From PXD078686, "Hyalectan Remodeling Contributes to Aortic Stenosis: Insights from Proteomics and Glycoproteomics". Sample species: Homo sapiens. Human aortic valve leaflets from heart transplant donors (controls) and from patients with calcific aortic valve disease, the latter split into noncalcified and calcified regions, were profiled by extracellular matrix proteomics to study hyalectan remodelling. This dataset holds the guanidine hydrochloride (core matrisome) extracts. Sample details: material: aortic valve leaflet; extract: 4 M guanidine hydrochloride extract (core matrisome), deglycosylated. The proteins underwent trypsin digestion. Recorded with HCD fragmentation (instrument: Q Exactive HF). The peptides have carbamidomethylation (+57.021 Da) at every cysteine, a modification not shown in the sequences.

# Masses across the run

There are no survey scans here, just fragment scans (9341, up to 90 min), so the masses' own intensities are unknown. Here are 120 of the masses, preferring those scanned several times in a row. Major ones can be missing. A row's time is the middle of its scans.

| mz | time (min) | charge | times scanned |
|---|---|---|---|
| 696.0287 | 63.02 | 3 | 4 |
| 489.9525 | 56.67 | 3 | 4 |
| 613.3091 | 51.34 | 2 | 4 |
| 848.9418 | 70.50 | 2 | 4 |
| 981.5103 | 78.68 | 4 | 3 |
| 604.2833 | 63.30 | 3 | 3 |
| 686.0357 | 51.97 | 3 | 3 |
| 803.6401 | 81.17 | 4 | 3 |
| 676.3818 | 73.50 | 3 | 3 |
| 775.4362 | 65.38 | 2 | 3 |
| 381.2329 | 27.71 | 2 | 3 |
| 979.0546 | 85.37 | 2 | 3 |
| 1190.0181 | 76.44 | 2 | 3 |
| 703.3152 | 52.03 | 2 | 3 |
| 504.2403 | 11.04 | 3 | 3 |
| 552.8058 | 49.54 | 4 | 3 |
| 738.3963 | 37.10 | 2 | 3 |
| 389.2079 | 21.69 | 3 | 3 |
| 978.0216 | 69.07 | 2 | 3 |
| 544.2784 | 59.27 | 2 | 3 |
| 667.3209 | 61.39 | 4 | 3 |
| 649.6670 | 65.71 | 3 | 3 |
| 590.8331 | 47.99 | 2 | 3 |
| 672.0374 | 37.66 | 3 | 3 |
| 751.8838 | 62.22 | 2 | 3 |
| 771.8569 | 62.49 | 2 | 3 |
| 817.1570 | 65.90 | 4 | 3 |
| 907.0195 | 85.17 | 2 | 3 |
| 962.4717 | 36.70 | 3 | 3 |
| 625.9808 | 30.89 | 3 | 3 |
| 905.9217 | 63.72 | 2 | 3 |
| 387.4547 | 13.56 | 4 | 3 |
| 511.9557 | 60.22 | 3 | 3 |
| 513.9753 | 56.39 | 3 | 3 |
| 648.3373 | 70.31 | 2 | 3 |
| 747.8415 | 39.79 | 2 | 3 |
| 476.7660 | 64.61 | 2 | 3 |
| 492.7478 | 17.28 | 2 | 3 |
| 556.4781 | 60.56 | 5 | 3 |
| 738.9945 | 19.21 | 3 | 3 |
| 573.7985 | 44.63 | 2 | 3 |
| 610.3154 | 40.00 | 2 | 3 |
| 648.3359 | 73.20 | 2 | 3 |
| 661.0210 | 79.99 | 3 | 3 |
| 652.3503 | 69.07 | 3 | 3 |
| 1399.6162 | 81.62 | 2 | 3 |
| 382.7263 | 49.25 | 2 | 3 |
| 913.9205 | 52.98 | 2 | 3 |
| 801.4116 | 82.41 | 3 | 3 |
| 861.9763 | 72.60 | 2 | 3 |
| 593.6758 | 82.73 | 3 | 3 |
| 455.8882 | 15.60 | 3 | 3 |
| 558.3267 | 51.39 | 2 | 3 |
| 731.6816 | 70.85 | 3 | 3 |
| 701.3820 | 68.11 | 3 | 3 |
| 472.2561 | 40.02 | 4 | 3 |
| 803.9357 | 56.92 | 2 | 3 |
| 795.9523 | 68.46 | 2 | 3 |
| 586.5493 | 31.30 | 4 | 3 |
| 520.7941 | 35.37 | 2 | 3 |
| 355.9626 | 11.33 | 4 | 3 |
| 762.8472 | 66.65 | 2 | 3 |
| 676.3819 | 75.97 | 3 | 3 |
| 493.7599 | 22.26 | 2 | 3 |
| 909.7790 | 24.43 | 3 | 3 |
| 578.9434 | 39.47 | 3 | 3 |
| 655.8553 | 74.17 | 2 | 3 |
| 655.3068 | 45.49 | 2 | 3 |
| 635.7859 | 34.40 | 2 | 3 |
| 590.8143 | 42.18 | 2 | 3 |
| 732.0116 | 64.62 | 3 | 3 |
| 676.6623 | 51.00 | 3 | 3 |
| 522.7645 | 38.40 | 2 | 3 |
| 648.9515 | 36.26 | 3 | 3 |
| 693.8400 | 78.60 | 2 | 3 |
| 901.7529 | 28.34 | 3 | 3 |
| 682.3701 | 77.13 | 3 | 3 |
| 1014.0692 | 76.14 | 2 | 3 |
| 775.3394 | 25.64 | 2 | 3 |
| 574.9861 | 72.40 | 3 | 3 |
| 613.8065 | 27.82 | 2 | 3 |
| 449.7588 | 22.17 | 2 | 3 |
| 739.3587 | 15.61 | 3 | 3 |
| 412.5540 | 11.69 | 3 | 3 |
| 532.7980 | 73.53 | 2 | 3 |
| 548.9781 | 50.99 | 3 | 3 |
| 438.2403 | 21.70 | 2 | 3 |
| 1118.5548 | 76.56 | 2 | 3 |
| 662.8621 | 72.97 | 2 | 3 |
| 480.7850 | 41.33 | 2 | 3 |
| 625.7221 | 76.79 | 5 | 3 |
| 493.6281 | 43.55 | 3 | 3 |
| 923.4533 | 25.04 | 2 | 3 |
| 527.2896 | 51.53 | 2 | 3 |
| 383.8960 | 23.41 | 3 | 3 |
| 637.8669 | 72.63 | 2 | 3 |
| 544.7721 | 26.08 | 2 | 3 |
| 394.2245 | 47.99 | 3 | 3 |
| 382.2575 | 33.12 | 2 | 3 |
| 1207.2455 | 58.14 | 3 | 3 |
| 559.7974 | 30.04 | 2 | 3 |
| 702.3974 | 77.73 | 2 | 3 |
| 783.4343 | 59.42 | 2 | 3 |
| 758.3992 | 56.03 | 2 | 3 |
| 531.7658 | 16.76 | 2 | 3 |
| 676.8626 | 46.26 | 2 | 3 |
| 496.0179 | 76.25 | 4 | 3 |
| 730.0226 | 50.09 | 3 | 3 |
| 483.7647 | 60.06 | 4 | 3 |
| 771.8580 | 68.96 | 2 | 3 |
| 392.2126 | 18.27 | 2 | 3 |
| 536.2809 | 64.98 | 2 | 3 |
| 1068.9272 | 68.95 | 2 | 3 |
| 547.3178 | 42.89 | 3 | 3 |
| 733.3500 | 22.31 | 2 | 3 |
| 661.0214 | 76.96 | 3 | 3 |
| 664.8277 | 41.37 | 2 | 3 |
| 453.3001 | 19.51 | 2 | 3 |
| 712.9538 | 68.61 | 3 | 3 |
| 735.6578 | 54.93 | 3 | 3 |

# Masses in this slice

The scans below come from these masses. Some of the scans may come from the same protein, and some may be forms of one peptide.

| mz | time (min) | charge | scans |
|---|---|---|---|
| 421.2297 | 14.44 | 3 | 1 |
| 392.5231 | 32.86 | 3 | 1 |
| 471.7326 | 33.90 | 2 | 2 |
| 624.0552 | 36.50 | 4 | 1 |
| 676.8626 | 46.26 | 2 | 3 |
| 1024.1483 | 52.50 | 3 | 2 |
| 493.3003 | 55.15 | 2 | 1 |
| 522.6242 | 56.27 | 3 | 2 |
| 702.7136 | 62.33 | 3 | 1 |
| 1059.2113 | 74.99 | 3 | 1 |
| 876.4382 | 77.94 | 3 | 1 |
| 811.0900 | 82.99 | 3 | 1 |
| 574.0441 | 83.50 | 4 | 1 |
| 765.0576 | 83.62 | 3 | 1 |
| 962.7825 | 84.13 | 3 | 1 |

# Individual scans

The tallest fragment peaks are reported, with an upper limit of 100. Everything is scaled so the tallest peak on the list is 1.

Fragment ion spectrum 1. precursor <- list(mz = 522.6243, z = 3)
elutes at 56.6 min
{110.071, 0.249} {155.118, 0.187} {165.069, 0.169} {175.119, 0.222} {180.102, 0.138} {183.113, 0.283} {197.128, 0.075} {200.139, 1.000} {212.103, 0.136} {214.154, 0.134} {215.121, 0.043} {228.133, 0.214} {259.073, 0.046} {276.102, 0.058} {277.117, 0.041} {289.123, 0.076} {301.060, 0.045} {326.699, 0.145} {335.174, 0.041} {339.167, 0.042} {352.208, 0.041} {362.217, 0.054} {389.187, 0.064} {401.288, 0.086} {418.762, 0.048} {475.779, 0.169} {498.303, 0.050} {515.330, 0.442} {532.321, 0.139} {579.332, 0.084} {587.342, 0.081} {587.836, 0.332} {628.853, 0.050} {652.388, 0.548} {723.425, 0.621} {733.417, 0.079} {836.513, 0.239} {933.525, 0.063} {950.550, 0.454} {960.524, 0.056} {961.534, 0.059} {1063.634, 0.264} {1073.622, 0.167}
Rank 1: NLM(+15.99)QLNLAHNILR
Match probability: 0.99
Assigned peaks:
175.12  y1
401.29  y3
515.33  y4
652.39  y5
326.70  y5++
723.43  y6
362.22  y6++
836.51  y7
418.76  y7++
950.55  y8
475.78  y8++
1063.63  y9
532.32  y9++
228.13  b2
498.30  y4-NH3
933.53  y8-NH3
587.84  y10-NH3++
200.14  a2
276.10  int M(+15.99)Q
389.19  int LM(+15.99)Q
110.07  imm H

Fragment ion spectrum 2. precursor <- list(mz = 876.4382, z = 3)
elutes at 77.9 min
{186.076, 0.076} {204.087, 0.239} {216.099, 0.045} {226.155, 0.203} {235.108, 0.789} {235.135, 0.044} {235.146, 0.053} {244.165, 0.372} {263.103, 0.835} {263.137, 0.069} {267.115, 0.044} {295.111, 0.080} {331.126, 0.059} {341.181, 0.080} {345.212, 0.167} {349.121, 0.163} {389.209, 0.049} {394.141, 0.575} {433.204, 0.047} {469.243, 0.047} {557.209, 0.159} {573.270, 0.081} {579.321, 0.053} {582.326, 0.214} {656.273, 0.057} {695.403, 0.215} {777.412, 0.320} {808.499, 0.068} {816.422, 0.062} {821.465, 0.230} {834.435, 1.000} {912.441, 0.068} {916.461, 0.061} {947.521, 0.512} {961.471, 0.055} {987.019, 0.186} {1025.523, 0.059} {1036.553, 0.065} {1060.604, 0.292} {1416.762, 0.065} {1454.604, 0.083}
Rank 1: DFMYVSQDPKDQLLLGPTYATPK
Match probability: 0.99
Assigned peaks:
244.17  y2
345.21  y3
579.32  y5
777.41  y7
389.21  y7++
834.44  y8
947.52  y9
1060.60  y10
1416.76  y13
821.47  y15++
263.10  b2
394.14  b3
557.21  b4
656.27  b5
1454.60  b12
226.16  y2-H2O
816.42  y8-H2O
235.11  a2
216.10  int SQ
235.15  int YV-CO
263.14  int YV
267.12  int MY-CO
295.11  int MY
331.13  int SQD
341.18  int DPK
433.20  int PTYA
469.24  int QDPK
582.33  int PKDQL
695.40  int PKDQLL

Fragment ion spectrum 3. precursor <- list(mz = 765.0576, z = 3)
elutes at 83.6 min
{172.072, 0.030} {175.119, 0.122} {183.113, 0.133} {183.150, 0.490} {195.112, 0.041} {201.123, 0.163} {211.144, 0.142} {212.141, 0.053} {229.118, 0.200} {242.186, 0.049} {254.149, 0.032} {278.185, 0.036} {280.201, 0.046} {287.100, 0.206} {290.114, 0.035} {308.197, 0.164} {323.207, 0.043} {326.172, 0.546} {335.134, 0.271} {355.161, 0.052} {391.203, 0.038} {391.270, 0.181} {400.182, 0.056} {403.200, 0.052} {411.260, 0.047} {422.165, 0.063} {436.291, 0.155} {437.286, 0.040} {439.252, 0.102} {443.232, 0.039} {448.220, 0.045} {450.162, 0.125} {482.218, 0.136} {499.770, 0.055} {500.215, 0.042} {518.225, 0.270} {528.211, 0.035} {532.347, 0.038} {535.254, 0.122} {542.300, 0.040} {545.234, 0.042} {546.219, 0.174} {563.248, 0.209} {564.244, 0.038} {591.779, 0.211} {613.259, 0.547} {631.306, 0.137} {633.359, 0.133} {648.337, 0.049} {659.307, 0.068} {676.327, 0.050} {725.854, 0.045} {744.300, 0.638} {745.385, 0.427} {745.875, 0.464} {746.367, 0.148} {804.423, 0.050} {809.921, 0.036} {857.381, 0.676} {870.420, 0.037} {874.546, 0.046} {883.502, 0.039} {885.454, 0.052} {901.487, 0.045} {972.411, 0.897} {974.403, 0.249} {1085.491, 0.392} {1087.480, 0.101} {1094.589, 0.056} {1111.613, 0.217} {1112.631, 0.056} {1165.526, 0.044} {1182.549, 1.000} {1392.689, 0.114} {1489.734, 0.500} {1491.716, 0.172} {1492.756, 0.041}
Rank 1: LDGNYLKPPIPLDLMMCFR
Match probability: 0.99
Assigned peaks:
175.12  y1
482.22  y3
613.26  y4
744.30  y5
857.38  y6
972.41  y7
1085.49  y8
1182.55  y9
591.78  y9++
1392.69  y11
1489.73  y12
229.12  b2
400.18  b4
563.25  b5
676.33  b6
804.42  b7
901.49  b8
499.77  b9++
1111.61  b10
1165.53  y9-NH3
545.23  b5-H2O
546.22  b5-NH3
659.31  b6-NH3
1094.59  b10-NH3
201.12  a2
535.25  a5
648.34  a6
172.07  int GN
183.15  int PI-CO
195.11  int PP
211.14  int PI
242.19  int LK
287.10  int DGN
308.20  int PPI
323.21  int KPP
326.17  int PLD
335.13  int GNY
436.29  int LKPP
439.25  int IPLD
448.22  int GNYL
450.16  int DGNY
633.36  int PPIPLD

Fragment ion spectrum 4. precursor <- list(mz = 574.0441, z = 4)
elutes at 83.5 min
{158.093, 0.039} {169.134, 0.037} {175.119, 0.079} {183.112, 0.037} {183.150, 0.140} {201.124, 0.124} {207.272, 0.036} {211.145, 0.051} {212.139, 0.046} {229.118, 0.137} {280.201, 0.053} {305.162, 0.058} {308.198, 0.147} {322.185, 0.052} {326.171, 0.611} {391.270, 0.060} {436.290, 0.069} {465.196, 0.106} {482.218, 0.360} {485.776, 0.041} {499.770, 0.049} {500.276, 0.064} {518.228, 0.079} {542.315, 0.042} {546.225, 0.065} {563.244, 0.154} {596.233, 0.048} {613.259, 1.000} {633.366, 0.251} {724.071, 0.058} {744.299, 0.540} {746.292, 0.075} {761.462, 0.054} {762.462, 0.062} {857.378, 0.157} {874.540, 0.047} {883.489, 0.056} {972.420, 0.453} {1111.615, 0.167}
The same neutral mass as scan 3, at another charge and at about the same time. Recurring here: that scan's b9++, b10, y1, y3, y4, y5, y6 and y7.
Rank 1: LDGNYLKPPIPLDLMMCFR
Match probability: 0.99
Assigned peaks:
175.12  y1
322.19  y2
482.22  y3
613.26  y4
744.30  y5
857.38  y6
972.42  y7
229.12  b2
563.24  b5
499.77  b9++
1111.62  b10
158.09  y1-NH3
305.16  y2-NH3
465.20  y3-NH3
596.23  y4-NH3
546.23  b5-NH3
201.12  a2
183.15  int PI-CO
211.15  int PI
308.20  int PPI
326.17  int PLD
436.29  int LKPP

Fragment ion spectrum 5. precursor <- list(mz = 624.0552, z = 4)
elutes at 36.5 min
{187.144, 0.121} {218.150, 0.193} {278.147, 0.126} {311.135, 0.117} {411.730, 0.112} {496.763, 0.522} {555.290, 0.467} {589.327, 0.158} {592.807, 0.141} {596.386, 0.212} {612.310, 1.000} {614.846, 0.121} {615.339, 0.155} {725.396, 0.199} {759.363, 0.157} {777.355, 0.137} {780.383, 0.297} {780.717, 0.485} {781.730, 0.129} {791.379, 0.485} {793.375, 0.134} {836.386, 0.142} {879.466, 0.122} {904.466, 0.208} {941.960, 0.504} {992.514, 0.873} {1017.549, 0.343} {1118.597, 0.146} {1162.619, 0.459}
Rank 1: GPVGPSGPP(+15.99)GKDGTSGHP(+15.99)GPIGP(+15.99)P(+15.99)GPR
Match probability: 0.30
Assigned peaks:
555.29  y5
278.15  y5++
612.31  y6
725.40  y7
411.73  y8++
879.47  y9
992.51  y10
496.76  y10++
780.38  y25+++
836.39  b19++
780.72  y25+++ isotope

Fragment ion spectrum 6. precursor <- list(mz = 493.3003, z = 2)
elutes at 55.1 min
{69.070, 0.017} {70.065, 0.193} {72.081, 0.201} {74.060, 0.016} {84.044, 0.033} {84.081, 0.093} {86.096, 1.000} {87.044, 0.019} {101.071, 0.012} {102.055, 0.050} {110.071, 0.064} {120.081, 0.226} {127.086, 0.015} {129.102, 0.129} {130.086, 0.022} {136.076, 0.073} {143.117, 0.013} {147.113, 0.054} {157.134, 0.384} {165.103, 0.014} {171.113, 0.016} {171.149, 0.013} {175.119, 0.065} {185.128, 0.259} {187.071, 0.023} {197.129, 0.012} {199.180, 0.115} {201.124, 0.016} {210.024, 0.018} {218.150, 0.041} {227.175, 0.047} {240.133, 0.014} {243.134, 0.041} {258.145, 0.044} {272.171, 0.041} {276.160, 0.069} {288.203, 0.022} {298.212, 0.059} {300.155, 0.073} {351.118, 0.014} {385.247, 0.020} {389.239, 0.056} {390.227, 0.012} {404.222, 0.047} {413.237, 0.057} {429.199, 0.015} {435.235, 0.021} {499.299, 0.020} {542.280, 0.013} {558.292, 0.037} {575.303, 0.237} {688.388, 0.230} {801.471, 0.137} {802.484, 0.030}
Rank 1: ALILGELEK
Match probability: 0.99
Assigned peaks:
147.11  y1
389.24  y3
575.30  y5
688.39  y6
801.47  y7
185.13  b2
298.21  b3
129.10  y1-H2O
130.09  y1-NH3
258.15  y2-H2O
157.13  a2
143.12  int LG-CO
171.11  int LG
187.07  int GE
199.18  int LI-CO
227.18  int LI
243.13  int EL
300.16  int LGE
413.24  int ILGE
429.20  int GELE
84.04  imm E-H2O
84.08  imm K-NH3
86.10  imm L/I
102.06  imm E

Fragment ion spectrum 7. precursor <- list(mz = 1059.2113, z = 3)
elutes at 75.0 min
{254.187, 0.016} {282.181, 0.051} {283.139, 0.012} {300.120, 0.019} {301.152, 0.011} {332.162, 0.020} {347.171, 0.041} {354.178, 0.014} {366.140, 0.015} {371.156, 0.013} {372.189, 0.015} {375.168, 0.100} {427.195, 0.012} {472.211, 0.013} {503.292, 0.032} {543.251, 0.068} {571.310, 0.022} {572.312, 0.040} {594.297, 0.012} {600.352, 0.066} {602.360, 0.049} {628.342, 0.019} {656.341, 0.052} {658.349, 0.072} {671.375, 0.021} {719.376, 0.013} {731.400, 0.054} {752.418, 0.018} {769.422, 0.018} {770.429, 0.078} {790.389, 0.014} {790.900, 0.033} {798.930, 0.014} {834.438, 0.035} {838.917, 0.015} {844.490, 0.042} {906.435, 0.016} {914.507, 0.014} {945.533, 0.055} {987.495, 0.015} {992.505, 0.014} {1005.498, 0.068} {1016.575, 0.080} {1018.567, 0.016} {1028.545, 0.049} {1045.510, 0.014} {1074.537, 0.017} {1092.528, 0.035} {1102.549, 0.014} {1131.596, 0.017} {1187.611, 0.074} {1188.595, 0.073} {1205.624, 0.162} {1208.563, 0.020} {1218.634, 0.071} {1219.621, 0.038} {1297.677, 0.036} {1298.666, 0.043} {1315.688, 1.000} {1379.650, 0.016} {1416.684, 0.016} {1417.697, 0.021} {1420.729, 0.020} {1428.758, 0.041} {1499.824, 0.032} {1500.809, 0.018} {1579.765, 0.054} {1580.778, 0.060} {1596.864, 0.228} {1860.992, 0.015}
Rank 1: VNSAYQDKVSLPNYPAIPSDATLEVQSLR
Match probability: 0.99
Assigned peaks:
503.29  y4
602.36  y5
731.40  y6
844.49  y7
945.53  y8
1016.58  y9
1131.60  y10
1218.63  y11
1315.69  y12
658.35  y12++
1428.76  y13
1499.82  y14
1596.86  y15
798.93  y15++
301.15  b3
372.19  b4
906.44  b8
1005.50  b9
1092.53  b10
1205.62  b11
1416.68  b13
1579.77  b14
790.39  b14++
838.92  b15++
1297.68  y12-H2O
1298.67  y12-NH3
283.14  b3-H2O
354.18  b4-H2O
987.50  b9-H2O
1074.54  b10-H2O
1187.61  b11-H2O
1188.60  b11-NH3
594.30  b11-H2O++
282.18  int PAI
300.12  int PSD
332.16  int YPA
371.16  int PSDA
375.17  int PNY
656.34  int PNYPAI
1417.70  b13 isotope
1580.78  b14 isotope

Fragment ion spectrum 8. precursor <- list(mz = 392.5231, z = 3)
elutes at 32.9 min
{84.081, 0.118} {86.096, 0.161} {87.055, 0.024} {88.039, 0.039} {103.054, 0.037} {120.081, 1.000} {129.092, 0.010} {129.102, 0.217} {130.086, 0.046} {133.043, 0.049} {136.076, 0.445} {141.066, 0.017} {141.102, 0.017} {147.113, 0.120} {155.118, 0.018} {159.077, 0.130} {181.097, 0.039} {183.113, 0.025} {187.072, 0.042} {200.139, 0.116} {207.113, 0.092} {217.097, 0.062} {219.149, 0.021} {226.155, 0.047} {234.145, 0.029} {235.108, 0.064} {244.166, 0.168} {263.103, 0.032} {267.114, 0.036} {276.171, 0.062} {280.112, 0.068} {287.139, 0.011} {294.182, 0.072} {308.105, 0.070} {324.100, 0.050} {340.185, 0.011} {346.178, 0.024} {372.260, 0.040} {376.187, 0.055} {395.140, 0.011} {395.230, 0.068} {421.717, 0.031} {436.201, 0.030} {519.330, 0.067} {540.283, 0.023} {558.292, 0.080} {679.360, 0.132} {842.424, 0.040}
Rank 1: FDAYCFKPK
Match probability: 0.99
Assigned peaks:
147.11  y1
244.17  y2
372.26  y3
519.33  y4
679.36  y5
340.19  y5++
842.42  y6
421.72  y6++
263.10  b2
129.10  y1-H2O
130.09  y1-NH3
226.16  y2-H2O
235.11  a2
159.08  int DA-CO
187.07  int DA
276.17  int FK
280.11  int CF-CO
308.11  int CF
324.10  int YC
395.14  int AYC
436.20  int CFK
84.08  imm K-NH3
88.04  imm D
120.08  imm F
133.04  imm C(cam)
136.08  imm Y

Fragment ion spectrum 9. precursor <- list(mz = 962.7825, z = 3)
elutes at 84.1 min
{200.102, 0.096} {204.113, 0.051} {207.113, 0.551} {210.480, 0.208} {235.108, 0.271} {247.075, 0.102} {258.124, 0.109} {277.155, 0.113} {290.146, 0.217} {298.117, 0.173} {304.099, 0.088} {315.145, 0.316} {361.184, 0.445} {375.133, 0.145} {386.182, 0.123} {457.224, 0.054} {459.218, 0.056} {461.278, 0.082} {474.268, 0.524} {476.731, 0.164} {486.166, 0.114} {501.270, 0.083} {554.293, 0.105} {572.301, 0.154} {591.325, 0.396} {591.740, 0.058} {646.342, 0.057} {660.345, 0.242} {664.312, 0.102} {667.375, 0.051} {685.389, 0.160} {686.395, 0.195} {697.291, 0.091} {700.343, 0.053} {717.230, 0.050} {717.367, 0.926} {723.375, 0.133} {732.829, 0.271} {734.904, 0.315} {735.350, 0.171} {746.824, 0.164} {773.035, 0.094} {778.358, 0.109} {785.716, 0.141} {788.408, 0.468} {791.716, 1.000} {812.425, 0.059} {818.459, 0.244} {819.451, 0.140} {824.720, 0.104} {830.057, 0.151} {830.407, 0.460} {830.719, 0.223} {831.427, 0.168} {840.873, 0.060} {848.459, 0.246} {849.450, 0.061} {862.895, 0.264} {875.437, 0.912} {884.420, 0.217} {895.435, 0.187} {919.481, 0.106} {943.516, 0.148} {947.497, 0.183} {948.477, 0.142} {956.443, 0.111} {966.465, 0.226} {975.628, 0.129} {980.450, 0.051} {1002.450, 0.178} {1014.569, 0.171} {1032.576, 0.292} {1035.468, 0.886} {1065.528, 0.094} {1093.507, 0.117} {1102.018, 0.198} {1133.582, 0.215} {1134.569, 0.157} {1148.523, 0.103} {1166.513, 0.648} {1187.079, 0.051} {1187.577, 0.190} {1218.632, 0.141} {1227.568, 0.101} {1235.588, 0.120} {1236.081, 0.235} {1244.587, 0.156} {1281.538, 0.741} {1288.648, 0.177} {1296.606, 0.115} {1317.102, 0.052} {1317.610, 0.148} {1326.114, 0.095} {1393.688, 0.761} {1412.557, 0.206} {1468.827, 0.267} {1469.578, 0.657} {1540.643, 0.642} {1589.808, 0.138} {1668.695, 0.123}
Rank 1: LATTGQLYLAWQAGMDMCSAGWLADR
Match probability: 0.99
Assigned peaks:
290.15  y2
361.18  y3
474.27  y4
660.35  y5
717.37  y6
788.41  y7
875.44  y8
1035.47  y9
1166.51  y10
1281.54  y11
1540.64  y14
1668.70  y15
572.30  b6
685.39  b7
848.46  b8
1032.58  b10
700.34  y6-NH3
554.29  b6-H2O
667.38  b7-H2O
831.43  b8-NH3
943.52  b9-H2O
1014.57  b10-H2O
200.10  int QA
247.08  int MD
258.12  int AW
277.16  int LY
304.10  int GMD
315.15  int WQ
375.13  int AGMD
386.18  int AWQ
461.28  int LYLA

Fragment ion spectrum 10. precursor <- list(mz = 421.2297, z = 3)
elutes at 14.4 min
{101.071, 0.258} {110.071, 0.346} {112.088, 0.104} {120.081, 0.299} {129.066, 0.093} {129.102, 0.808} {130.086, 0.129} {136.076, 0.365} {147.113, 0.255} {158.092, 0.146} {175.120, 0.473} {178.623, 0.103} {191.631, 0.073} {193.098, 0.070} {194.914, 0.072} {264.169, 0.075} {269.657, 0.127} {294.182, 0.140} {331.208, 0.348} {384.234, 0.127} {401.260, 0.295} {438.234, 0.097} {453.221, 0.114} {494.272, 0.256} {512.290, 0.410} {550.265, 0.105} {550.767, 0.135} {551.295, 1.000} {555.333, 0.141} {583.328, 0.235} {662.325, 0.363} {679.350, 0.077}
Rank 1: GRGLQAQGYGVR
Match probability: 0.99
Assigned peaks:
175.12  y1
331.21  y3
494.27  y4
551.30  y5
679.35  y6
384.23  b4
512.29  b5
583.33  b6
158.09  y1-NH3
662.33  y6-NH3
555.33  a6
101.07  imm Q
112.09  imm R-NH3
136.08  imm Y

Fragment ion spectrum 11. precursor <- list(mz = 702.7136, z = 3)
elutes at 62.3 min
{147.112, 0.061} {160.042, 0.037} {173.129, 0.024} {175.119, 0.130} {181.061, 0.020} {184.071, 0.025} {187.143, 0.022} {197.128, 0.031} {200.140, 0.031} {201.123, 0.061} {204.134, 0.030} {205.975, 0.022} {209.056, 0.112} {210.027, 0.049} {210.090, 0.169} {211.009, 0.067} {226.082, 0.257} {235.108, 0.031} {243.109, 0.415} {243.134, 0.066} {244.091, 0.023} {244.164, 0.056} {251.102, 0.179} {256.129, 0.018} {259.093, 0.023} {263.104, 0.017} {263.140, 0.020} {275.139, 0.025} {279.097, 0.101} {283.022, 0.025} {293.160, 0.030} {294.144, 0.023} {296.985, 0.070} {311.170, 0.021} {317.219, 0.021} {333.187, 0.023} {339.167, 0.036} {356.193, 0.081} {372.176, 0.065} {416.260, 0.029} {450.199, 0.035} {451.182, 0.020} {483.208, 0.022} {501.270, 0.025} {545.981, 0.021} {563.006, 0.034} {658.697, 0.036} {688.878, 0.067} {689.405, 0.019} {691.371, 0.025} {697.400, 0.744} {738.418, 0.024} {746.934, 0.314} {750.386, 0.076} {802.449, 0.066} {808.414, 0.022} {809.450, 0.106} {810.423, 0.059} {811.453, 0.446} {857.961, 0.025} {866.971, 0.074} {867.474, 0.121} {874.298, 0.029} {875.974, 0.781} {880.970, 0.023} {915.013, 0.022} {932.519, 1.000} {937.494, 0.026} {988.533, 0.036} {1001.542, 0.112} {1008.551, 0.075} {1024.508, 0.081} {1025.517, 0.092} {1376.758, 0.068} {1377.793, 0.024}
Rank 1: NQLEEVPSALPRNLEQLR
Match probability: 0.90
Assigned peaks:
175.12  y1
416.26  y3
697.40  y12++
746.93  y13++
811.45  y14++
875.97  y15++
932.52  y16++
243.11  b2
356.19  b3
1008.55  y8-NH3
1376.76  y12-NH3
738.42  y13-NH3++
802.45  y14-H2O++
866.97  y15-H2O++
226.08  b2-NH3
339.17  b3-NH3
197.13  int VP
243.13  int LE
256.13  int PSA
259.09  int EE
372.18  int LEE
867.47  y15-H2O++ isotope

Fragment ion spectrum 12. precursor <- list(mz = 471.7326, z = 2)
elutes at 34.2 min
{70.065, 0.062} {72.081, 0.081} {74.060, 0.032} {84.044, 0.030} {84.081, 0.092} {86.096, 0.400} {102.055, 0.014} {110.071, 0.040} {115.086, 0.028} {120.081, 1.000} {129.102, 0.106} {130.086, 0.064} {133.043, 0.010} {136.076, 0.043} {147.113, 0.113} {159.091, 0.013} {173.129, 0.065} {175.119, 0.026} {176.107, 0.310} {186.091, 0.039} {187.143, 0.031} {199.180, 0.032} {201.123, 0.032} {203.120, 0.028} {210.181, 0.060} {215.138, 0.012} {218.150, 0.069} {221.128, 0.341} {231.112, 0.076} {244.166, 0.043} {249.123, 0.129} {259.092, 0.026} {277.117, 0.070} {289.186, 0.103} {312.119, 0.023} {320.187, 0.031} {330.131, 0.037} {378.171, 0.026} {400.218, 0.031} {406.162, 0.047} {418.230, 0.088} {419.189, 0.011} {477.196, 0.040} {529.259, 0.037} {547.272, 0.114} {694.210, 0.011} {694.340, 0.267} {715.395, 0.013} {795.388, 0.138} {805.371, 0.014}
Rank 1: FTFEEAAK
Match probability: 0.99
Assigned peaks:
147.11  y1
218.15  y2
289.19  y3
418.23  y4
547.27  y5
694.34  y6
795.39  y7
249.12  b2
129.10  y1-H2O
130.09  y1-NH3
201.12  y2-NH3
400.22  y4-H2O
529.26  y5-H2O
231.11  b2-H2O
221.13  a2
259.09  int EE
277.12  int FE
312.12  int EEA-H2O
330.13  int EEA
406.16  int FEE
477.20  int FEEA
74.06  imm T
84.04  imm E-H2O
84.08  imm K-NH3
102.06  imm E
120.08  imm F

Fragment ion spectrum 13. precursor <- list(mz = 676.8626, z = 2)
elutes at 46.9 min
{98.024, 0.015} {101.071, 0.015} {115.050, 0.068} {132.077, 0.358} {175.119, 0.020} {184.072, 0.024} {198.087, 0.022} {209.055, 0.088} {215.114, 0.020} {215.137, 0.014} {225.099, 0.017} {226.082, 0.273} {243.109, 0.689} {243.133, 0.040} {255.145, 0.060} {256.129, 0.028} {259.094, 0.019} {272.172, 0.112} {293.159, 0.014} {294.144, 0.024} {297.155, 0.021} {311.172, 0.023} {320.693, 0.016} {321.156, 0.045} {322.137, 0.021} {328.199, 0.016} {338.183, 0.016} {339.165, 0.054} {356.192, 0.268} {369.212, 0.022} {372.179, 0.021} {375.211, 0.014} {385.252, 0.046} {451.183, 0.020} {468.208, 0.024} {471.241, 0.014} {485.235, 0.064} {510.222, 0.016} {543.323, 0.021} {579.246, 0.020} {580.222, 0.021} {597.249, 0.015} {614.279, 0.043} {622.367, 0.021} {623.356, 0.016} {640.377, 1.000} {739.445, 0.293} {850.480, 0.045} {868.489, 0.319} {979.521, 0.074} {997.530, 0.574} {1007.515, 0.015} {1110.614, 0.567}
Relative to scan 11, the neutral mass is about 753.41 Da lighter. The peaks in common include that scan's b2, b3 and y1. Shifted by that mass, divided by the ion's charge: scan 11's y12++ to 320.69 (y6++ here).
Rank 1: NQLEEVPSALPR
Match probability: 0.99
Assigned peaks:
175.12  y1
272.17  y2
385.25  y3
543.32  y5
640.38  y6
320.69  y6++
739.45  y7
868.49  y8
997.53  y9
1110.61  y10
243.11  b2
356.19  b3
485.24  b4
614.28  b5
255.15  y2-NH3
622.37  y6-H2O
623.36  y6-NH3
850.48  y8-H2O
979.52  y9-H2O
225.10  b2-H2O
226.08  b2-NH3
338.18  b3-H2O
339.17  b3-NH3
468.21  b4-NH3
597.25  b5-NH3
215.11  a2
328.20  a3
215.14  int LE-CO
243.13  int LE
256.13  int PSA
259.09  int EE
369.21  int PSAL
372.18  int LEE
471.24  int LEEV
101.07  imm Q

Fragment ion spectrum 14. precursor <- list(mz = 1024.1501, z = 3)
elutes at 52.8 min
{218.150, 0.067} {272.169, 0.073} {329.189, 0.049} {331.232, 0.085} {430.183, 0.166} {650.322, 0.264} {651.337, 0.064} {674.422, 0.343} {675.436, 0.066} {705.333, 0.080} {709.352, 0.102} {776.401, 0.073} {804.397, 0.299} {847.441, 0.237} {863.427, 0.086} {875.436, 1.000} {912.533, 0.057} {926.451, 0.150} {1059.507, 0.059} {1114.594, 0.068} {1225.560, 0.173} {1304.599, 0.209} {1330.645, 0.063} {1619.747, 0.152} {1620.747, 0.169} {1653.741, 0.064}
Rank 1: RGQFESVAPSQNFSDSSESDTHPFVIAK picked at isotope +3
Match probability: 0.70
Runners-up: RGQFESVAPSQN(+0.98)FSDSSESDTHPFVIAK picked at isotope +2 (prob. 0.15); RGQFESVAPSQ(+0.98)NFSDSSESDTHPFVIAK picked at isotope +2 (prob. 0.05)
A deamidated peptide is hard to tell from a heavier isotope of the unmodified one.
Assigned peaks (first sequence):
218.15  y2
331.23  y3
674.42  y6
912.53  y8
1114.59  y10
1330.65  y12
709.35  y13++
1619.75  y15
1225.56  y23++
705.33  b6
804.40  b7
875.44  b8
1059.51  b10
776.40  a7
847.44  a8
1620.75  y15 isotope

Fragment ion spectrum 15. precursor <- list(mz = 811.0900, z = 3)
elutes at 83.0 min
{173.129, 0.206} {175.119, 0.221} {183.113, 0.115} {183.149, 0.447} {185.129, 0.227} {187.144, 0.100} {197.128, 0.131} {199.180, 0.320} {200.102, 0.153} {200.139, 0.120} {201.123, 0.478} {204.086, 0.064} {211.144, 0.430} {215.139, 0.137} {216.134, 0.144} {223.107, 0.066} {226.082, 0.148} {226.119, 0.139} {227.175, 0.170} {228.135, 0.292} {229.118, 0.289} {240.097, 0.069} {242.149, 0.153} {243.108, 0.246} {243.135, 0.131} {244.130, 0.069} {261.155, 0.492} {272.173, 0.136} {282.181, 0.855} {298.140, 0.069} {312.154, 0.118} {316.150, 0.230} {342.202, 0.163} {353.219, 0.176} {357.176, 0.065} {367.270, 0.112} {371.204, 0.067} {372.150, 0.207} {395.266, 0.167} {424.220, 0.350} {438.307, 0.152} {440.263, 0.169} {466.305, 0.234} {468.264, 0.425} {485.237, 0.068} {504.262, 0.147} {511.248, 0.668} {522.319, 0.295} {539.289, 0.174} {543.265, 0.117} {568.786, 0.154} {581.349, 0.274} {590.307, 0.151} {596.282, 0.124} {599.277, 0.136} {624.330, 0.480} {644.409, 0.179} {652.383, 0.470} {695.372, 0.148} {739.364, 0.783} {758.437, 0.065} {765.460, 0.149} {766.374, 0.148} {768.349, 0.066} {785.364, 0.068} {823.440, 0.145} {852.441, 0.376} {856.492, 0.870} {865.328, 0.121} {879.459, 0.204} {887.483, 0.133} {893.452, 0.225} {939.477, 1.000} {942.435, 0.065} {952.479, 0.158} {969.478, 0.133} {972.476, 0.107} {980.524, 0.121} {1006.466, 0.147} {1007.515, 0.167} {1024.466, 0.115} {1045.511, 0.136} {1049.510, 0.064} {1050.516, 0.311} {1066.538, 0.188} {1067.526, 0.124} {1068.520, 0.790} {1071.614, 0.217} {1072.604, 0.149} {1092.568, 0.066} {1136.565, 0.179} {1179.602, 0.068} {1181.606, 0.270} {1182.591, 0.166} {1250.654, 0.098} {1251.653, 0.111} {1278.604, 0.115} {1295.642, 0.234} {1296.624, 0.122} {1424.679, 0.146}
Rank 1: IAPLAWINQENLESIDLSYNK
Match probability: 0.99
Assigned peaks:
261.16  y2
424.22  y3
511.25  y4
624.33  y5
739.36  y6
852.44  y7
939.48  y8
1068.52  y9
1181.61  y10
1295.64  y11
1424.68  y12
185.13  b2
282.18  b3
395.27  b4
466.31  b5
652.38  b6
765.46  b7
1250.65  b11
244.13  y2-NH3
1050.52  y9-H2O
1278.60  y11-NH3
1066.54  y18-H2O++
367.27  a4
438.31  a5
298.14  int SID-H2O
316.15  int SID
342.20  int IDL
353.22  int APLA
357.18  int ENL
371.20  int LAW
372.15  int NQE
485.24  int INQE
1251.65  b11 isotope

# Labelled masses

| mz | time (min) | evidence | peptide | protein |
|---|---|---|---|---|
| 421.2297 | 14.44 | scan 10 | GRGLQAQGYGVR | TNFSF13 (or a close relative) |
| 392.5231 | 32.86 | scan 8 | FDAYCFKPK | VCAN |
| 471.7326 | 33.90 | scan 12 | FTFEEAAK | VCAN |
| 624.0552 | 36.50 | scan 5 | GPVGPSGPP(+15.99)GKDGTSGHP(+15.99)GPIGP(+15.99)P(+15.99)GPR (only a guess) | COL3A1, if the peptide is right |
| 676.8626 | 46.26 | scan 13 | NQLEEVPSALPR | PRELP |
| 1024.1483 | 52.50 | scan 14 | RGQFESVAPSQNFSDSSESDTHPFVIAK picked at isotope +3 (uncertain) | VCAN |
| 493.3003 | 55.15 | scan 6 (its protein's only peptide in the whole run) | ALILGELEK | OAF (rests on one peptide) |
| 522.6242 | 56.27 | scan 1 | NLM(+15.99)QLNLAHNILR | PRELP |
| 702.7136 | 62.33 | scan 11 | NQLEEVPSALPRNLEQLR | PRELP |
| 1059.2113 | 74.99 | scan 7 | VNSAYQDKVSLPNYPAIPSDATLEVQSLR | ACAN |
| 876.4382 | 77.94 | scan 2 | DFMYVSQDPKDQLLLGPTYATPK | HADHB |
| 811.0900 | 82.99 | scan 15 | IAPLAWINQENLESIDLSYNK | ECM2 |
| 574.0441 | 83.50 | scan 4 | LDGNYLKPPIPLDLMMCFR | PRELP |
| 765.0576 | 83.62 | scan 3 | LDGNYLKPPIPLDLMMCFR | PRELP |
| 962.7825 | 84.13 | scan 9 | LATTGQLYLAWQAGMDMCSAGWLADR | ACAN |

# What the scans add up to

- Scans 1, 3, 4, 11 and 13: 4 peptides of Prolargin (PRELP, P51888). These scans cover residues 160-177, 222-234 and 357-375 of its 382 residues.
- Scans 7 and 9: 2 peptides of Aggrecan core protein (ACAN, P16112). These scans cover residues 96-124 and 280-305 of its 2530 residues.
- Scans 8, 12 and 14: 3 peptides of Versican core protein (VCAN, P13611). These scans cover residues 261-268, 341-349 and 1431-1458 of its 3396 residues.